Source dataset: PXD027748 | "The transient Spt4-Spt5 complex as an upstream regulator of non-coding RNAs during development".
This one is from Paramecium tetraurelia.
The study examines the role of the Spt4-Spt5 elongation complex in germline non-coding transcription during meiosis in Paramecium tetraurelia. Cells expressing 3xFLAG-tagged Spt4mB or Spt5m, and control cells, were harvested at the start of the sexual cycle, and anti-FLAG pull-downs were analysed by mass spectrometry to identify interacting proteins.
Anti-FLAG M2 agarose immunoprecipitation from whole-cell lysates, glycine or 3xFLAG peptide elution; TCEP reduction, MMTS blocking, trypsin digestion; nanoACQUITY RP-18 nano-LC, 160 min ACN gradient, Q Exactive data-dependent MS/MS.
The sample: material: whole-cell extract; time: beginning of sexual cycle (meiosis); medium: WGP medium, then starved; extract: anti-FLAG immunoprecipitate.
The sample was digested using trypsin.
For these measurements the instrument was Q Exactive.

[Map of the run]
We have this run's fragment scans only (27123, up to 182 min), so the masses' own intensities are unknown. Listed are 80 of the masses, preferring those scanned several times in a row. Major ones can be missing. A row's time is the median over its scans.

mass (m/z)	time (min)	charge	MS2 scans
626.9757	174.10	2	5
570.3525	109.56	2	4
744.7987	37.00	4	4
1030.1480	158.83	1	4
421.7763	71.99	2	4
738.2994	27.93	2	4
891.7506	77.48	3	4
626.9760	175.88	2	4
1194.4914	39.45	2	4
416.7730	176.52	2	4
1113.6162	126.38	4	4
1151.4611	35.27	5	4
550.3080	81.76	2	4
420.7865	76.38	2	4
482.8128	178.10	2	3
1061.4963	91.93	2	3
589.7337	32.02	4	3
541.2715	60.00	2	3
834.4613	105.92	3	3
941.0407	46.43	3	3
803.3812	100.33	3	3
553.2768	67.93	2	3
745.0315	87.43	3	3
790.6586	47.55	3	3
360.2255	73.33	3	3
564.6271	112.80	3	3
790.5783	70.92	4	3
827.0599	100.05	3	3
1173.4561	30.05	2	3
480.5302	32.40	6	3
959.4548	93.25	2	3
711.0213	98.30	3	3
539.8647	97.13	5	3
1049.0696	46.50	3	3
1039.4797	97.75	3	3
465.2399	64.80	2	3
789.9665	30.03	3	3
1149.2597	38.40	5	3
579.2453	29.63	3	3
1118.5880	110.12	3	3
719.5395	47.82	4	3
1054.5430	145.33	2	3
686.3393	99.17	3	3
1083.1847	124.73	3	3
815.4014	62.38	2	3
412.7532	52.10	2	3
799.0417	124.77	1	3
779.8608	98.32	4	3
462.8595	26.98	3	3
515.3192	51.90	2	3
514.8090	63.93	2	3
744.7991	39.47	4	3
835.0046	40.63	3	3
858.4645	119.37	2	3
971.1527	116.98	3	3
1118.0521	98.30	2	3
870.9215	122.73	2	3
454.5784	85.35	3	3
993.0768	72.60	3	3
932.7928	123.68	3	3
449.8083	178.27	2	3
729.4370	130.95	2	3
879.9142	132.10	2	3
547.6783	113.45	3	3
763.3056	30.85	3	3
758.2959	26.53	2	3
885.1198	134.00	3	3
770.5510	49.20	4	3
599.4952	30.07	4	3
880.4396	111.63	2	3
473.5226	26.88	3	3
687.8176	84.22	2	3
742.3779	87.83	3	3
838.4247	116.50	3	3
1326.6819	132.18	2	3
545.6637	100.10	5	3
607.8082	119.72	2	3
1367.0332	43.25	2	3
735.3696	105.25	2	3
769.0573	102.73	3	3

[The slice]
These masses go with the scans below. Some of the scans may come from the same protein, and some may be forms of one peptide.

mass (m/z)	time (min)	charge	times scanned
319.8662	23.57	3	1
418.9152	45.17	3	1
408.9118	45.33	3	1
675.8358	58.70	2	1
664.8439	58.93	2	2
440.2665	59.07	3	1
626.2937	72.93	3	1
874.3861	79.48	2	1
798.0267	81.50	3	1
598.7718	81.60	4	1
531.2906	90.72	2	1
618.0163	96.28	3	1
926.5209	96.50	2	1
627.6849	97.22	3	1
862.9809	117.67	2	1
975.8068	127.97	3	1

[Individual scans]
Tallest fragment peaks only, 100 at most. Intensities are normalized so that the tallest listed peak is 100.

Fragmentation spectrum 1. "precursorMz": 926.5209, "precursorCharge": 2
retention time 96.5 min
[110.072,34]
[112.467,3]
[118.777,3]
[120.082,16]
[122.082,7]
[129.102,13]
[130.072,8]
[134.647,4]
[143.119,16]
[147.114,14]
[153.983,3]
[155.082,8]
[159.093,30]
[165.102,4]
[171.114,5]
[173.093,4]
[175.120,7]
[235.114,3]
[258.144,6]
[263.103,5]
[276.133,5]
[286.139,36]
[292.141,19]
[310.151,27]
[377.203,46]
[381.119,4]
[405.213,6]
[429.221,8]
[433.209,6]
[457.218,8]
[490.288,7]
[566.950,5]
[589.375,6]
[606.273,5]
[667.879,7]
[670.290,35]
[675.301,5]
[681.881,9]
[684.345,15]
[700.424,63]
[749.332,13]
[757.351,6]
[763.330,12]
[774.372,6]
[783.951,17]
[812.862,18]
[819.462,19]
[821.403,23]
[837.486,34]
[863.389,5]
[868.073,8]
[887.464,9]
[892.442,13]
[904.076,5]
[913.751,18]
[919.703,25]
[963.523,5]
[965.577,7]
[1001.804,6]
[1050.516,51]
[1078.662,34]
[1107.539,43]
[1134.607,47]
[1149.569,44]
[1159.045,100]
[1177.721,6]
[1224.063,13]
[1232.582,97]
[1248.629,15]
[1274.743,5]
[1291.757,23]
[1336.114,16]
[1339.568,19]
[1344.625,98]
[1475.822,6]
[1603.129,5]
Peptide: GLDFQNVLKHPLITEK
Confidence: 99%
Fragment ions: 147.114 y1; 377.203 y3; 490.288 y4; 700.424 y6; 837.486 y7; 965.577 y8; 1078.662 y9; 1177.721 y10; 589.375 y10^2+; 1291.757 y11; 783.951 y13^2+; 171.114 b2; 286.139 b3; 433.209 b4; 675.301 b6; 774.372 b7; 887.464 b8; 681.881 b12^2+; 1475.822 b13; 129.102 y1-H2O; 819.462 y7-H2O; 1274.743 y11-NH3; 757.351 b7-NH3; 1134.607 b10-H2O; 143.119 a2; 258.144 a3; 405.213 a4; 110.072 imm(H); 120.082 imm(F)

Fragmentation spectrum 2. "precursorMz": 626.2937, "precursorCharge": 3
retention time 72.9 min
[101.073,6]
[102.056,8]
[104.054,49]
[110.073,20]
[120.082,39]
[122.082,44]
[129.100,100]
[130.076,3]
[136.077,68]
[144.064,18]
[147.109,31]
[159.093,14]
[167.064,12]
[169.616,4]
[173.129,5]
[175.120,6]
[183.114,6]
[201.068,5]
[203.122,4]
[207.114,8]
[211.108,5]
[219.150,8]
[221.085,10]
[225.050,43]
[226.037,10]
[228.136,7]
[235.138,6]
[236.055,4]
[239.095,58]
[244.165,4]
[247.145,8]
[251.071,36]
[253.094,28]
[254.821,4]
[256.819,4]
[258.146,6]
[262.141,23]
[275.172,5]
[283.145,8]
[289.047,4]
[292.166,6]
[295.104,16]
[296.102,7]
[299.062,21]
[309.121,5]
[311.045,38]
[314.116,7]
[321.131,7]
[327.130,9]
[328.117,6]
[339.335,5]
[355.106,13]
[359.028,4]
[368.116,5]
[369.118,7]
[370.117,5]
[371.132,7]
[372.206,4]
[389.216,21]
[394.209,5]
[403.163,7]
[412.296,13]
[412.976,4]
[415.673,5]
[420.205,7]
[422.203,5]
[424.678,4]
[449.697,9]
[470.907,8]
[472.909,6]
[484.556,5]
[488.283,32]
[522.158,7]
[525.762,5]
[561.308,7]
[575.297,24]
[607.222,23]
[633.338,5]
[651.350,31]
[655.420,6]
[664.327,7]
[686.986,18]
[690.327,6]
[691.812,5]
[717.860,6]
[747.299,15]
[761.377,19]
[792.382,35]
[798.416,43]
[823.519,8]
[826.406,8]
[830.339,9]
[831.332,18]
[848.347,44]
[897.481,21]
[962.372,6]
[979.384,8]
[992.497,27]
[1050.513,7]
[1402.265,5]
Peptide: KMEDENTMVFYVNQK isolated at M+1
Confidence: 99%
Fragment ions: 275.172 y2; 389.216 y3; 488.283 y4; 651.350 y5; 798.416 y6; 897.481 y7; 747.299 b6; 848.347 b7; 424.678 b7^2+; 979.384 b8; 258.146 y2-NH3; 830.339 b7-H2O; 415.673 b7-H2O^2+; 101.073 imm(Q); 102.056 imm(E); 104.054 imm(M); 120.082 imm(F); 136.077 imm(Y)

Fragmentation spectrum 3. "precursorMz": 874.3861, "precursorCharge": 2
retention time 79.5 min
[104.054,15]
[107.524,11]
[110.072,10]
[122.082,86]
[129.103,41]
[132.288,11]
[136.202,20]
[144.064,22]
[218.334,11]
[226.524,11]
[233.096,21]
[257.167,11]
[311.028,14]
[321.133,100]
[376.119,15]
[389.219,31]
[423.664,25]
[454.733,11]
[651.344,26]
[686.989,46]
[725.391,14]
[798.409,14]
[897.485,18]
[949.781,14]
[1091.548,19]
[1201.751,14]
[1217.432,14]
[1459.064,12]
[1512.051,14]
Peptide: MEDENTMVFYVNQK
Confidence: 90%
Fragment ions: 389.219 y3; 651.344 y5; 798.409 y6; 897.485 y7; 376.119 b3; 129.103 y1-H2O; 233.096 a2; 104.054 imm(M)

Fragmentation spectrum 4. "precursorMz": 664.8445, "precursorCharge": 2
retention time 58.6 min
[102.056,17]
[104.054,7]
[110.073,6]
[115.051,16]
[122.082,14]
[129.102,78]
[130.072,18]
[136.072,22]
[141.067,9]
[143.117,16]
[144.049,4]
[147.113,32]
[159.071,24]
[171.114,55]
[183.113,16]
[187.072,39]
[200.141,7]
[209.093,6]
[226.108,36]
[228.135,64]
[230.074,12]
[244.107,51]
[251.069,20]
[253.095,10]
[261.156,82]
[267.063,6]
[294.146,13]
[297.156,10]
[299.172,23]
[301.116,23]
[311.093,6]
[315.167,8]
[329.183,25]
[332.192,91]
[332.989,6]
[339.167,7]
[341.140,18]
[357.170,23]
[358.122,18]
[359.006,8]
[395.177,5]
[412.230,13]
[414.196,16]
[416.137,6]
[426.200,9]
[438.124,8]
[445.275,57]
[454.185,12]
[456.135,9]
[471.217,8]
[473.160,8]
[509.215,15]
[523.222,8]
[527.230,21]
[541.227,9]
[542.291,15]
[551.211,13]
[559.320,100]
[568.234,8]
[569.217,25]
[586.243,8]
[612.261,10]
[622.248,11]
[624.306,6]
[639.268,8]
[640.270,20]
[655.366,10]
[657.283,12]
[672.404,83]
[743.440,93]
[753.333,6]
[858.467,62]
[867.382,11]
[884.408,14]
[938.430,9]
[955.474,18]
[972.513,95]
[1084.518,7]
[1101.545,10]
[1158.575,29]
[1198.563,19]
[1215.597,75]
Peptide: LGGENDALNLANK
Confidence: 99%
Fragment ions: 147.113 y1; 261.156 y2; 332.192 y3; 445.275 y4; 559.320 y5; 672.404 y6; 743.440 y7; 858.467 y8; 972.513 y9; 1101.545 y10; 1158.575 y11; 1215.597 y12; 171.114 b2; 228.135 b3; 357.170 b4; 471.217 b5; 586.243 b6; 657.283 b7; 884.408 b9; 129.102 y1-H2O; 315.167 y3-NH3; 542.291 y5-NH3; 655.366 y6-NH3; 955.474 y9-NH3; 1084.518 y10-NH3; 1198.563 y12-NH3; 339.167 b4-H2O; 454.185 b5-NH3; 568.234 b6-H2O; 569.217 b6-NH3; 639.268 b7-H2O; 753.333 b8-NH3; 867.382 b9-NH3; 143.117 a2; 200.141 a3; 329.183 a4; 115.051 int GG; 187.072 int GE; 299.172 int ALN; 301.116 int GEN; 414.196 int NDAL; 102.056 imm(E)

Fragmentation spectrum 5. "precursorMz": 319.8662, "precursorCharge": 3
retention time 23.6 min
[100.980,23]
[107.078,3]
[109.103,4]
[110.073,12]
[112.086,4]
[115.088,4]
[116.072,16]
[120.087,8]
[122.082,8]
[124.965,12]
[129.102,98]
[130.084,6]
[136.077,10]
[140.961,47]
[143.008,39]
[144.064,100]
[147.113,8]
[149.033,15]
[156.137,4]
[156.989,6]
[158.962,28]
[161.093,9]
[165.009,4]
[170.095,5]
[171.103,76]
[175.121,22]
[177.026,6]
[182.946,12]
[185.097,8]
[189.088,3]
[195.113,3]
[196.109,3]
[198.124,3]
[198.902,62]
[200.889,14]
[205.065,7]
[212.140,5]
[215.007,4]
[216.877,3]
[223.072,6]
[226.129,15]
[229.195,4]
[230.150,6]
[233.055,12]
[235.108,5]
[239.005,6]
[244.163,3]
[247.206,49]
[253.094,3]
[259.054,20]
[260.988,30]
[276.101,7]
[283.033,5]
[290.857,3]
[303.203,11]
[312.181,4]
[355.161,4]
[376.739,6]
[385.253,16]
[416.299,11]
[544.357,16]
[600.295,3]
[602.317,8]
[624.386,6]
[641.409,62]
Peptide: STKPQIKR
Confidence: 80%
Other candidates: other (confidence 20%)
Fragment ions: 175.121 y1; 416.299 y3; 544.357 y4; 641.409 y5; 385.253 y6^2+; 290.857 y7^3+; 189.088 b2; 624.386 y5-NH3; 376.739 y6-NH3^2+; 161.093 a2; 112.086 imm(R-NH3)

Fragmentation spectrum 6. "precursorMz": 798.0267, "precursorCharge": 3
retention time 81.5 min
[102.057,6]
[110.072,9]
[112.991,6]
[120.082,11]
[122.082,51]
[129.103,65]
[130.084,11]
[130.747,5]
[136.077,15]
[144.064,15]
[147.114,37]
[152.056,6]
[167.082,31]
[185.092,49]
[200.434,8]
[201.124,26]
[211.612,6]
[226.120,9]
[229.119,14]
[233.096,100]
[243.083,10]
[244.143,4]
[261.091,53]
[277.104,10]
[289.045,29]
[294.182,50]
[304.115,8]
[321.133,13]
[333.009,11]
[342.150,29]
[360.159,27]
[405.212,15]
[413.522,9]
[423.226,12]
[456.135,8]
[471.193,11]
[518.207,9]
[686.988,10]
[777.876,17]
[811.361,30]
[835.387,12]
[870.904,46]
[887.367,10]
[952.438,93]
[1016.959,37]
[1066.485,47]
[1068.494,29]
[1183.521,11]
Peptide: EMVEYADKDKDGSLSWDEFK
Confidence: 99%
Fragment ions: 147.114 y1; 294.182 y2; 423.226 y3; 811.361 y6; 1068.494 y9; 1183.521 y10; 777.876 y13^2+; 835.387 y14^2+; 870.904 y15^2+; 952.438 y16^2+; 1016.959 y17^2+; 1066.485 y18^2+; 261.091 b2; 360.159 b3; 129.103 y1-H2O; 130.084 y1-NH3; 405.212 y3-H2O; 243.083 b2-H2O; 342.150 b3-H2O; 471.193 b4-H2O; 102.057 a1; 233.096 a2; 201.124 int SL; 229.119 int VE; 120.082 imm(F); 136.077 imm(Y)

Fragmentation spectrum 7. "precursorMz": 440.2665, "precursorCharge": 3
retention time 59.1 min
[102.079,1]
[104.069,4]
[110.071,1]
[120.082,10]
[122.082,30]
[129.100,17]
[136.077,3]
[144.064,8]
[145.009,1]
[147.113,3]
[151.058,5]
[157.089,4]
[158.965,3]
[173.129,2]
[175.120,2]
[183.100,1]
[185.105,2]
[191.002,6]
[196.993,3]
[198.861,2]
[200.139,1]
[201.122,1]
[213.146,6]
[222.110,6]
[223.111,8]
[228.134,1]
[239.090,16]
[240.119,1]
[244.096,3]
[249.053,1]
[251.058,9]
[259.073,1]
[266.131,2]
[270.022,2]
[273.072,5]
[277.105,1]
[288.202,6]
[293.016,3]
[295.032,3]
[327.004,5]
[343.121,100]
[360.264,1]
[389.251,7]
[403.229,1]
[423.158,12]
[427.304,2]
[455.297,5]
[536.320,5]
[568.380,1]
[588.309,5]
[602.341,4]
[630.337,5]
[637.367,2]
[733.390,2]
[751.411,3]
Peptide: KVNILNTFGGKK
Confidence: 90%
Fragment ions: 147.113 y1; 389.251 y4; 536.320 y5; 637.367 y6; 751.411 y7; 455.297 b4; 568.380 b5; 427.304 a4; 120.082 imm(F)

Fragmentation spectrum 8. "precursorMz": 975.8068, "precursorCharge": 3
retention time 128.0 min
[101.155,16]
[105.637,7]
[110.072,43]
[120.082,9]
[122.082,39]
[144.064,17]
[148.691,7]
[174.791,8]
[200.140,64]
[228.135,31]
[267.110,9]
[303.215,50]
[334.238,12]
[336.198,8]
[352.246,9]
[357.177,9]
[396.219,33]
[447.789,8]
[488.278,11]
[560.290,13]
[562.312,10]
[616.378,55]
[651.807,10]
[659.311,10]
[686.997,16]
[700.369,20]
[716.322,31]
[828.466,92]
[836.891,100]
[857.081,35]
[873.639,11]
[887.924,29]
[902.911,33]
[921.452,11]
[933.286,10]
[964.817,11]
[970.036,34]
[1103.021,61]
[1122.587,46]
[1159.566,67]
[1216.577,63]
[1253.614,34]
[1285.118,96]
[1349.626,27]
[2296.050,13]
Peptide: not identified

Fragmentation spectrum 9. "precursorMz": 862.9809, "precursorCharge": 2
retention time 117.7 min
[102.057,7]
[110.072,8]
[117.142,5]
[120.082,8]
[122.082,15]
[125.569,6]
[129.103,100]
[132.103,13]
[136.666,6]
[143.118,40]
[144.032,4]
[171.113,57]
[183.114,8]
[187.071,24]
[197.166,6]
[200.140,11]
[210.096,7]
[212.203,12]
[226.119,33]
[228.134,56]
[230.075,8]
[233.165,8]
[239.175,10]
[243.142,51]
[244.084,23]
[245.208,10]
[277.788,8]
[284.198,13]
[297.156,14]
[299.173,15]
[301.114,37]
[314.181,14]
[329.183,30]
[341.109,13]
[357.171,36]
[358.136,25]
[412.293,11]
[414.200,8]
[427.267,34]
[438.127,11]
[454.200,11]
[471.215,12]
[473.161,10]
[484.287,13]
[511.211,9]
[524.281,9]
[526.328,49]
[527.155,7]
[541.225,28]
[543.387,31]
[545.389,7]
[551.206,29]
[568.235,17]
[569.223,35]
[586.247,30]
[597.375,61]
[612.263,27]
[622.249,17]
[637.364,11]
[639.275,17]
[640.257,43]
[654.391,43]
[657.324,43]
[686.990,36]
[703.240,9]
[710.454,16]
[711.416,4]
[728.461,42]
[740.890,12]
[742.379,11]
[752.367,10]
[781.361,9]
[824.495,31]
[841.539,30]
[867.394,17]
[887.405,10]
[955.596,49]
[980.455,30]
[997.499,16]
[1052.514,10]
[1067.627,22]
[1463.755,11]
Compared with scan 4, this peptide measures about 396.27 Da heavier. Shared peaks include that scan's b2, b3, b4, b5 and b6. Shifted by that mass: that scan's y1 to 543.387 (y5 here), y3 to 728.461 (y7 here), y4 to 841.539 (y8 here), y5 to 955.596 (y9 here).
Peptide: LGGENDALNLANKIGII
Confidence: 99%
Fragment ions: 132.103 y1; 543.387 y5; 728.461 y7; 841.539 y8; 955.596 y9; 171.113 b2; 228.134 b3; 357.171 b4; 471.215 b5; 586.247 b6; 997.499 b10; 740.890 b15^2+; 284.198 y3-H2O; 526.328 y10-NH3^2+; 454.200 b5-NH3; 568.235 b6-H2O; 569.223 b6-NH3; 639.275 b7-H2O; 640.257 b7-NH3; 752.367 b8-H2O; 867.394 b9-NH3; 980.455 b10-NH3; 1463.755 b15-NH3; 143.118 a2; 200.140 a3; 329.183 a4; 299.173 int ALN; 301.114 int GEN; 314.181 int ANK; 358.136 int GGEN; 412.293 int KIGI; 414.200 int NDAL; 427.267 int LANK; 102.057 imm(E)

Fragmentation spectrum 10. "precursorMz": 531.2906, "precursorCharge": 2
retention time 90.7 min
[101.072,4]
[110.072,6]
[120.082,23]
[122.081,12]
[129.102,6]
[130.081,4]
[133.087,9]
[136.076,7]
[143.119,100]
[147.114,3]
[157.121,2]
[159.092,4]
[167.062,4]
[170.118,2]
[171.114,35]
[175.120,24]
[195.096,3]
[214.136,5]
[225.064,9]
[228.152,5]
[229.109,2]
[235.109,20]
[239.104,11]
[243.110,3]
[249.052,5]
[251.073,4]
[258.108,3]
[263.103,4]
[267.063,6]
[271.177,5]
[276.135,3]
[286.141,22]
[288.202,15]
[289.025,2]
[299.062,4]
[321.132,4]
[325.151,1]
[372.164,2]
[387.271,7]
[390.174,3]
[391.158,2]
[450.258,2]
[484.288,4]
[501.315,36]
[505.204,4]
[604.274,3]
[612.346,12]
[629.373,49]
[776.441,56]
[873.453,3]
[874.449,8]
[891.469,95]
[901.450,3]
Peptide: GLDFQNVLR
Confidence: 99%
Fragment ions: 175.120 y1; 288.202 y2; 387.271 y3; 501.315 y4; 629.373 y5; 776.441 y6; 891.469 y7; 171.114 b2; 286.141 b3; 271.177 y2-NH3; 484.288 y4-NH3; 612.346 y5-NH3; 873.453 y7-H2O; 874.449 y7-NH3; 143.119 a2; 235.109 int DF-CO; 243.110 int QN; 263.103 int DF; 276.135 int FQ; 391.158 int DFQ; 505.204 int DFQN; 101.072 imm(Q); 120.082 imm(F)

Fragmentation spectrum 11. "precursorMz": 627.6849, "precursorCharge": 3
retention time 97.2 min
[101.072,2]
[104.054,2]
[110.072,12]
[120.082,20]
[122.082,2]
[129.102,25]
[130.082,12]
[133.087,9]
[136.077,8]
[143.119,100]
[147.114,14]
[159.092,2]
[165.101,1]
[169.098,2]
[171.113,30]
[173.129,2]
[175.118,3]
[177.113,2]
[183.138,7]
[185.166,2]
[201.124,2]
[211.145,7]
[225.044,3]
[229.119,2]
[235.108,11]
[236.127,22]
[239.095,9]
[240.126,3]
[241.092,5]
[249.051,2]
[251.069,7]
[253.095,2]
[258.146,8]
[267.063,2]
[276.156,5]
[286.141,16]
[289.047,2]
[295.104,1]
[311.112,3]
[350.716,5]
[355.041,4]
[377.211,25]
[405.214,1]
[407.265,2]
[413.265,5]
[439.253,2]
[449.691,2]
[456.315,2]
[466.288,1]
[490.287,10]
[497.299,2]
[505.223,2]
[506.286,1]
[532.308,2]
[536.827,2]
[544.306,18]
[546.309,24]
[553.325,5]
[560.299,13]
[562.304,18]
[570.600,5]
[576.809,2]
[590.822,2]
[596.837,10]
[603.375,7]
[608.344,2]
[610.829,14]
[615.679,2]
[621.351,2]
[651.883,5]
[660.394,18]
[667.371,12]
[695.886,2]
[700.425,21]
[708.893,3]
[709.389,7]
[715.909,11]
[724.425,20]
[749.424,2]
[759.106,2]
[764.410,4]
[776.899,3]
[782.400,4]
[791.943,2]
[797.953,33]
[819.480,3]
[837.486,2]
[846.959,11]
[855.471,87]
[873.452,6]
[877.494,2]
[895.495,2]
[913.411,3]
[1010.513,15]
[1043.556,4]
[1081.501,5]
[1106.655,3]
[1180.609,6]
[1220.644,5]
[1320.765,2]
Peptide: GLDFQNVLRHPLITEK isolated at M+1
Confidence: 99%
Fragment ions: 147.114 y1; 276.156 y2; 490.287 y4; 603.375 y5; 700.425 y6; 350.716 y6^2+; 837.486 y7; 497.299 y8^2+; 660.394 y11^2+; 724.425 y12^2+; 797.953 y13^2+; 532.308 y13^3+; 855.471 y14^2+; 608.344 y15^3+; 171.113 b2; 286.141 b3; 1043.556 b9; 590.822 b10^2+; 695.886 b12^2+; 129.102 y1-H2O; 819.480 y7-H2O; 651.883 y11-NH3^2+; 715.909 y12-NH3^2+; 846.959 y14-NH3^2+; 143.119 a2; 258.146 a3; 621.351 p-H2O^3+; 201.124 int LD-CO; 211.145 int PL; 229.119 int LD; 101.072 imm(Q); 110.072 imm(H); 120.082 imm(F)

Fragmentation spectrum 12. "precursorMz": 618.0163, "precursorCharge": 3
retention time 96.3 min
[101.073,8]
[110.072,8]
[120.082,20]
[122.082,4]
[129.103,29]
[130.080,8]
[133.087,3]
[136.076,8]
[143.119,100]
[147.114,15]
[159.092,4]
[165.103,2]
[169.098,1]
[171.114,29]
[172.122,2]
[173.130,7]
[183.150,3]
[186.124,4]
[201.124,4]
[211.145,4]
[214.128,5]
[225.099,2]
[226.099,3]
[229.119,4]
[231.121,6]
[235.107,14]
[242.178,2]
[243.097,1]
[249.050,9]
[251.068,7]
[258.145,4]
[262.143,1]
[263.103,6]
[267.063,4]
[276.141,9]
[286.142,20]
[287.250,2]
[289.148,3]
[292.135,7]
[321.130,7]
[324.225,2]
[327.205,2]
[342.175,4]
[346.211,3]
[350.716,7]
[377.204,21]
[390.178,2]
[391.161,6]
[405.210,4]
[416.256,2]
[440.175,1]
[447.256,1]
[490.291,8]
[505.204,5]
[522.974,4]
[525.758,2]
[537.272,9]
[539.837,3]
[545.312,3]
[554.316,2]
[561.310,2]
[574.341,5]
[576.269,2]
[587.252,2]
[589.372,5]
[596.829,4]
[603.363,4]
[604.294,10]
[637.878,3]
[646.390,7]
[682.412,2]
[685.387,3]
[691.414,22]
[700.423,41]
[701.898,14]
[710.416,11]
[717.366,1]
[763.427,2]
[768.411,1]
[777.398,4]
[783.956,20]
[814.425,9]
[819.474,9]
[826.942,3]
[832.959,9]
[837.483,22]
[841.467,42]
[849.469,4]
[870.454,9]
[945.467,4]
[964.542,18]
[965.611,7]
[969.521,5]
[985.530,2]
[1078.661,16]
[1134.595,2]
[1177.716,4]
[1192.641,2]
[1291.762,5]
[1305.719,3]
The same neutral mass as scan 1, in a different charge state and at about the same time. Shared peaks include that scan's y4, y6, y7, y9, y10, y10^2+, y11 and y13^2+.
Peptide: GLDFQNVLKHPLITEK
Confidence: 99%
Fragment ions: 147.114 y1; 377.204 y3; 490.291 y4; 603.363 y5; 700.423 y6; 350.716 y6^2+; 837.483 y7; 1078.661 y9; 539.837 y9^2+; 1177.716 y10; 589.372 y10^2+; 1291.762 y11; 646.390 y11^2+; 710.416 y12^2+; 783.956 y13^2+; 522.974 y13^3+; 841.467 y14^2+; 561.310 y14^3+; 171.114 b2; 286.142 b3; 129.103 y1-H2O; 682.412 y6-H2O; 819.474 y7-H2O; 637.878 y11-NH3^2+; 701.898 y12-NH3^2+; 832.959 y14-NH3^2+; 1134.595 b10-H2O; 143.119 a2; 258.145 a3; 183.150 int PL-CO; 201.124 int LD-CO; 211.145 int PL; 229.119 int LD; 235.107 int DF-CO; 263.103 int DF; 327.205 int NVL; 342.175 int QNV; 390.178 int FQN; 391.161 int DFQ; 505.204 int DFQN; 554.316 int PLITE; 110.072 imm(H); 120.082 imm(F)

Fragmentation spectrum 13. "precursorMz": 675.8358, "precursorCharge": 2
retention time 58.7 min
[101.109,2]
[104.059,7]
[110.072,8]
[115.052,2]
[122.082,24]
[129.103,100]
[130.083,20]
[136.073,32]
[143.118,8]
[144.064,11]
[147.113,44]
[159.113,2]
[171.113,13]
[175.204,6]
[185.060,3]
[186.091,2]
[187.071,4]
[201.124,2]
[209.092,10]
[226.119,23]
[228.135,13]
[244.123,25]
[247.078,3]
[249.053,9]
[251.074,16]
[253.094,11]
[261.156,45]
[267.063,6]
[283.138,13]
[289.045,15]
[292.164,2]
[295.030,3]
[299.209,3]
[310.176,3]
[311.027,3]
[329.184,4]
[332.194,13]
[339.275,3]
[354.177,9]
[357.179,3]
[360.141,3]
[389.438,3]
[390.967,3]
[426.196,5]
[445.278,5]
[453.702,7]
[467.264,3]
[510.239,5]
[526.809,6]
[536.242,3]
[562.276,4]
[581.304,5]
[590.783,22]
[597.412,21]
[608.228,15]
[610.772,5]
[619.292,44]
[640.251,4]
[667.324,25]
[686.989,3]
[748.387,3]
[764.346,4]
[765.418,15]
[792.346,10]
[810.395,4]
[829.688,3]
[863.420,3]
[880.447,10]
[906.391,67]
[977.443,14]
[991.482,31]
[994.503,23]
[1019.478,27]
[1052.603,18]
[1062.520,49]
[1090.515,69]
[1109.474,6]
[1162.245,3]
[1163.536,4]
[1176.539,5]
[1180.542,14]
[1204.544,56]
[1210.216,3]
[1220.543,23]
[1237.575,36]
Relative to scan 4, the neutral mass is about 21.98 Da heavier. Shared peaks include that scan's b2, b3, b4, y1, y2, y3 and y4. Shifted by that mass: scan 4's b6 to 608.228, b9 to 906.391, y8 to 880.447, y9 to 994.503, y11 to 1180.542.
Peptide: LGGENDALNLANK with a sodium ion in place of a proton (+21.982 Da) (unlocalised)
Confidence: 90%
Fragment ions: 147.113 y1; 261.156 y2; 332.194 y3; 445.278 y4; 880.447 y8; 994.503 y9; 562.276 y10^2+; 1180.542 y11; 590.783 y11^2+; 1237.575 y12; 619.292 y12^2+; 171.113 b2; 228.135 b3; 357.179 b4; 608.228 b6; 792.346 b8; 906.391 b9; 1019.478 b10; 1090.515 b11; 1204.544 b12; 129.103 y1-H2O; 863.420 y8-NH3; 1163.536 y11-NH3; 1220.543 y12-NH3; 610.772 y12-NH3^2+; 143.118 a2; 329.184 a4; 991.482 a10; 1062.520 a11; 667.324 p-NH3^2+; 115.052 int GG; 187.071 int GE; 101.109 imm(K)

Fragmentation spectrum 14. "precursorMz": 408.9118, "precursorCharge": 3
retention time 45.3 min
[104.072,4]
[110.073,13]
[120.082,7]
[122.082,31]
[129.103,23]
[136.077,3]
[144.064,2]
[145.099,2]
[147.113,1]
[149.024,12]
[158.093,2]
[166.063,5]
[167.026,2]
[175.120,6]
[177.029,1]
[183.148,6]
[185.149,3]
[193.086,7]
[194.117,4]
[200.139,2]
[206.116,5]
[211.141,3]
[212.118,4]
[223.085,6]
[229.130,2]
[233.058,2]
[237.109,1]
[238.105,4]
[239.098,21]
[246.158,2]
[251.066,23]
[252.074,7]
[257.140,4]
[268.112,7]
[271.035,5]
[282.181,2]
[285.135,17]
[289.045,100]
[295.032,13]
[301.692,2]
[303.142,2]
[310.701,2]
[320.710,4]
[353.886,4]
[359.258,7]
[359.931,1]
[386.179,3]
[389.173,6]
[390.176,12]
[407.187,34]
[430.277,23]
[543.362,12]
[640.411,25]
Peptide: FHTAKPLALAR
Confidence: 99%
Fragment ions: 175.120 y1; 246.158 y2; 430.277 y4; 543.362 y5; 640.411 y6; 320.710 y6^2+; 285.135 b2; 386.179 b3; 158.093 y1-NH3; 229.130 y2-NH3; 257.140 a2; 282.181 int PLA; 110.073 imm(H); 120.082 imm(F)

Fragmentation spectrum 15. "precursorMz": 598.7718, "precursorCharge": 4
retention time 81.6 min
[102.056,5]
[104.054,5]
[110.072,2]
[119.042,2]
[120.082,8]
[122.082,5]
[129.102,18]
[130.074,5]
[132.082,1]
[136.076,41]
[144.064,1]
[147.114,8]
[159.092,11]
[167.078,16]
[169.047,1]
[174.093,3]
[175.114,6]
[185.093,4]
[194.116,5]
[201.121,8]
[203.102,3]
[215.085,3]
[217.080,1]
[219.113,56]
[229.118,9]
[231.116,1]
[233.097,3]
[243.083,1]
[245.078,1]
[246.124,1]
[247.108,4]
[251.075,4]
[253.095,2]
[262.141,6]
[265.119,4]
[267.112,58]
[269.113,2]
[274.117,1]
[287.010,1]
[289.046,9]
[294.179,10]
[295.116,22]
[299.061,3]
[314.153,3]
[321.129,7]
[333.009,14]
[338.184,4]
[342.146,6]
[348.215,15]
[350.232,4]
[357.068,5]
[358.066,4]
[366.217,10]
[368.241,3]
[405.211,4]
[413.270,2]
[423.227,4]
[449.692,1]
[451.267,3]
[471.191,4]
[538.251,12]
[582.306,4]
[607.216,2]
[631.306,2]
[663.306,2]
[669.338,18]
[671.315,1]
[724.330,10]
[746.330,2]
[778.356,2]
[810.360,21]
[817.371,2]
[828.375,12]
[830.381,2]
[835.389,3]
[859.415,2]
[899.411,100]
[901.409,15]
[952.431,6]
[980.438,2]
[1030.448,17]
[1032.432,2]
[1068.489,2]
Same neutral mass as scan 6, in a different charge state and at about the same time. The peaks in common include that scan's y1, y2, y3, y9, y14^2+ and y16^2+.
Peptide: EMVEYADKDKDGSLSWDEFK
Confidence: 90%
Fragment ions: 147.114 y1; 294.179 y2; 423.227 y3; 538.251 y4; 724.330 y5; 1068.489 y9; 835.389 y14^2+; 952.431 y16^2+; 129.102 y1-H2O; 405.211 y3-H2O; 243.083 b2-H2O; 342.146 b3-H2O; 471.191 b4-H2O; 102.056 a1; 233.097 a2; 104.054 imm(M); 120.082 imm(F); 136.076 imm(Y); 159.092 imm(W)

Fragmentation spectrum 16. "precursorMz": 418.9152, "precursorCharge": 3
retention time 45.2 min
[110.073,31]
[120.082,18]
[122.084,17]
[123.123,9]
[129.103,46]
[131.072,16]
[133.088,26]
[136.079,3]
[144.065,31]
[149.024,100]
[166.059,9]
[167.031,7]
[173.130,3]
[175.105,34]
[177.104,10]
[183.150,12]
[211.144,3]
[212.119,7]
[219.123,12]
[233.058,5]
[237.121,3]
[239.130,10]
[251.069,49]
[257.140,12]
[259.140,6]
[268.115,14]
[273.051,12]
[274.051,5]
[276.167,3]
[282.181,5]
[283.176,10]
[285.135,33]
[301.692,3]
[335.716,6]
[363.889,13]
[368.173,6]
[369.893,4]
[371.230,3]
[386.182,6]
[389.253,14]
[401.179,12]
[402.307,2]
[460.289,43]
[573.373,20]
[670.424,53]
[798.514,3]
Peptide: FHTAKPLALTR
Confidence: 99%
Fragment ions: 276.167 y2; 389.253 y3; 460.289 y4; 573.373 y5; 670.424 y6; 335.716 y6^2+; 798.514 y7; 369.893 y10^3+; 285.135 b2; 386.182 b3; 259.140 y2-NH3; 368.173 b3-H2O; 257.140 a2; 282.181 int PLA; 110.073 imm(H); 120.082 imm(F)

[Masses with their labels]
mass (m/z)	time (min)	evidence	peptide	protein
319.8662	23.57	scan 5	STKPQIKR (uncertain)	Ribosomal protein L23/L25 N-terminal domain-containing protein (A0DIC3), if the peptide is right
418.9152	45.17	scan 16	FHTAKPLALTR	Ribosomal protein L23/L25 N-terminal domain-containing protein (A0DIC3)
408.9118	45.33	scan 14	FHTAKPLALAR	a variant or close relative of Ribosomal protein L23/L25 N-terminal domain-containing protein (A0DIC3)
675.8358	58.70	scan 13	LGGENDALNLANK, carrying a sodium ion in place of a proton (+21.982 Da) at an undetermined site	Ribosomal protein L23/L25 N-terminal domain-containing protein (A0DIC3)
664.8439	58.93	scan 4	LGGENDALNLANK	Ribosomal protein L23/L25 N-terminal domain-containing protein (A0DIC3)
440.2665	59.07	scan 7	KVNILNTFGGKK	Ribosomal protein L23/L25 N-terminal domain-containing protein (A0DIC3)
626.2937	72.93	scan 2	KMEDENTMVFYVNQK isolated at M+1	Ribosomal protein L23/L25 N-terminal domain-containing protein (A0DIC3)
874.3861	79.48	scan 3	MEDENTMVFYVNQK	Ribosomal protein L23/L25 N-terminal domain-containing protein (A0DIC3)
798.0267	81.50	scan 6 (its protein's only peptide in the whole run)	EMVEYADKDKDGSLSWDEFK	EF-hand domain-containing protein (A0D6A4) (rests on one peptide)
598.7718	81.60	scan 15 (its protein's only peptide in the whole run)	EMVEYADKDKDGSLSWDEFK	EF-hand domain-containing protein (A0D6A4) (rests on one peptide)
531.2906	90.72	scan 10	GLDFQNVLR	a variant or close relative of Ribosomal protein L23/L25 N-terminal domain-containing protein (A0DIC3)
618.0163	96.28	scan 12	GLDFQNVLKHPLITEK	Ribosomal protein L23/L25 N-terminal domain-containing protein (A0DIC3)
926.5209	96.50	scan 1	GLDFQNVLKHPLITEK	Ribosomal protein L23/L25 N-terminal domain-containing protein (A0DIC3)
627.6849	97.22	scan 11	GLDFQNVLRHPLITEK isolated at M+1	a variant or close relative of Ribosomal protein L23/L25 N-terminal domain-containing protein (A0DIC3)
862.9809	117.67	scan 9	LGGENDALNLANKIGII	Ribosomal protein L23/L25 N-terminal domain-containing protein (A0DIC3)
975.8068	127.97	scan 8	not assigned	-

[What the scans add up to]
- Scans 1, 2, 3, 4, 7, 9, 10, 11, 12, 13, 14 and 16: 10 peptides of Ribosomal protein L23/L25 N-terminal domain-containing protein (GSPATT00017162001, A0DIC3) or of its close relatives. Scan 5 may belong here too.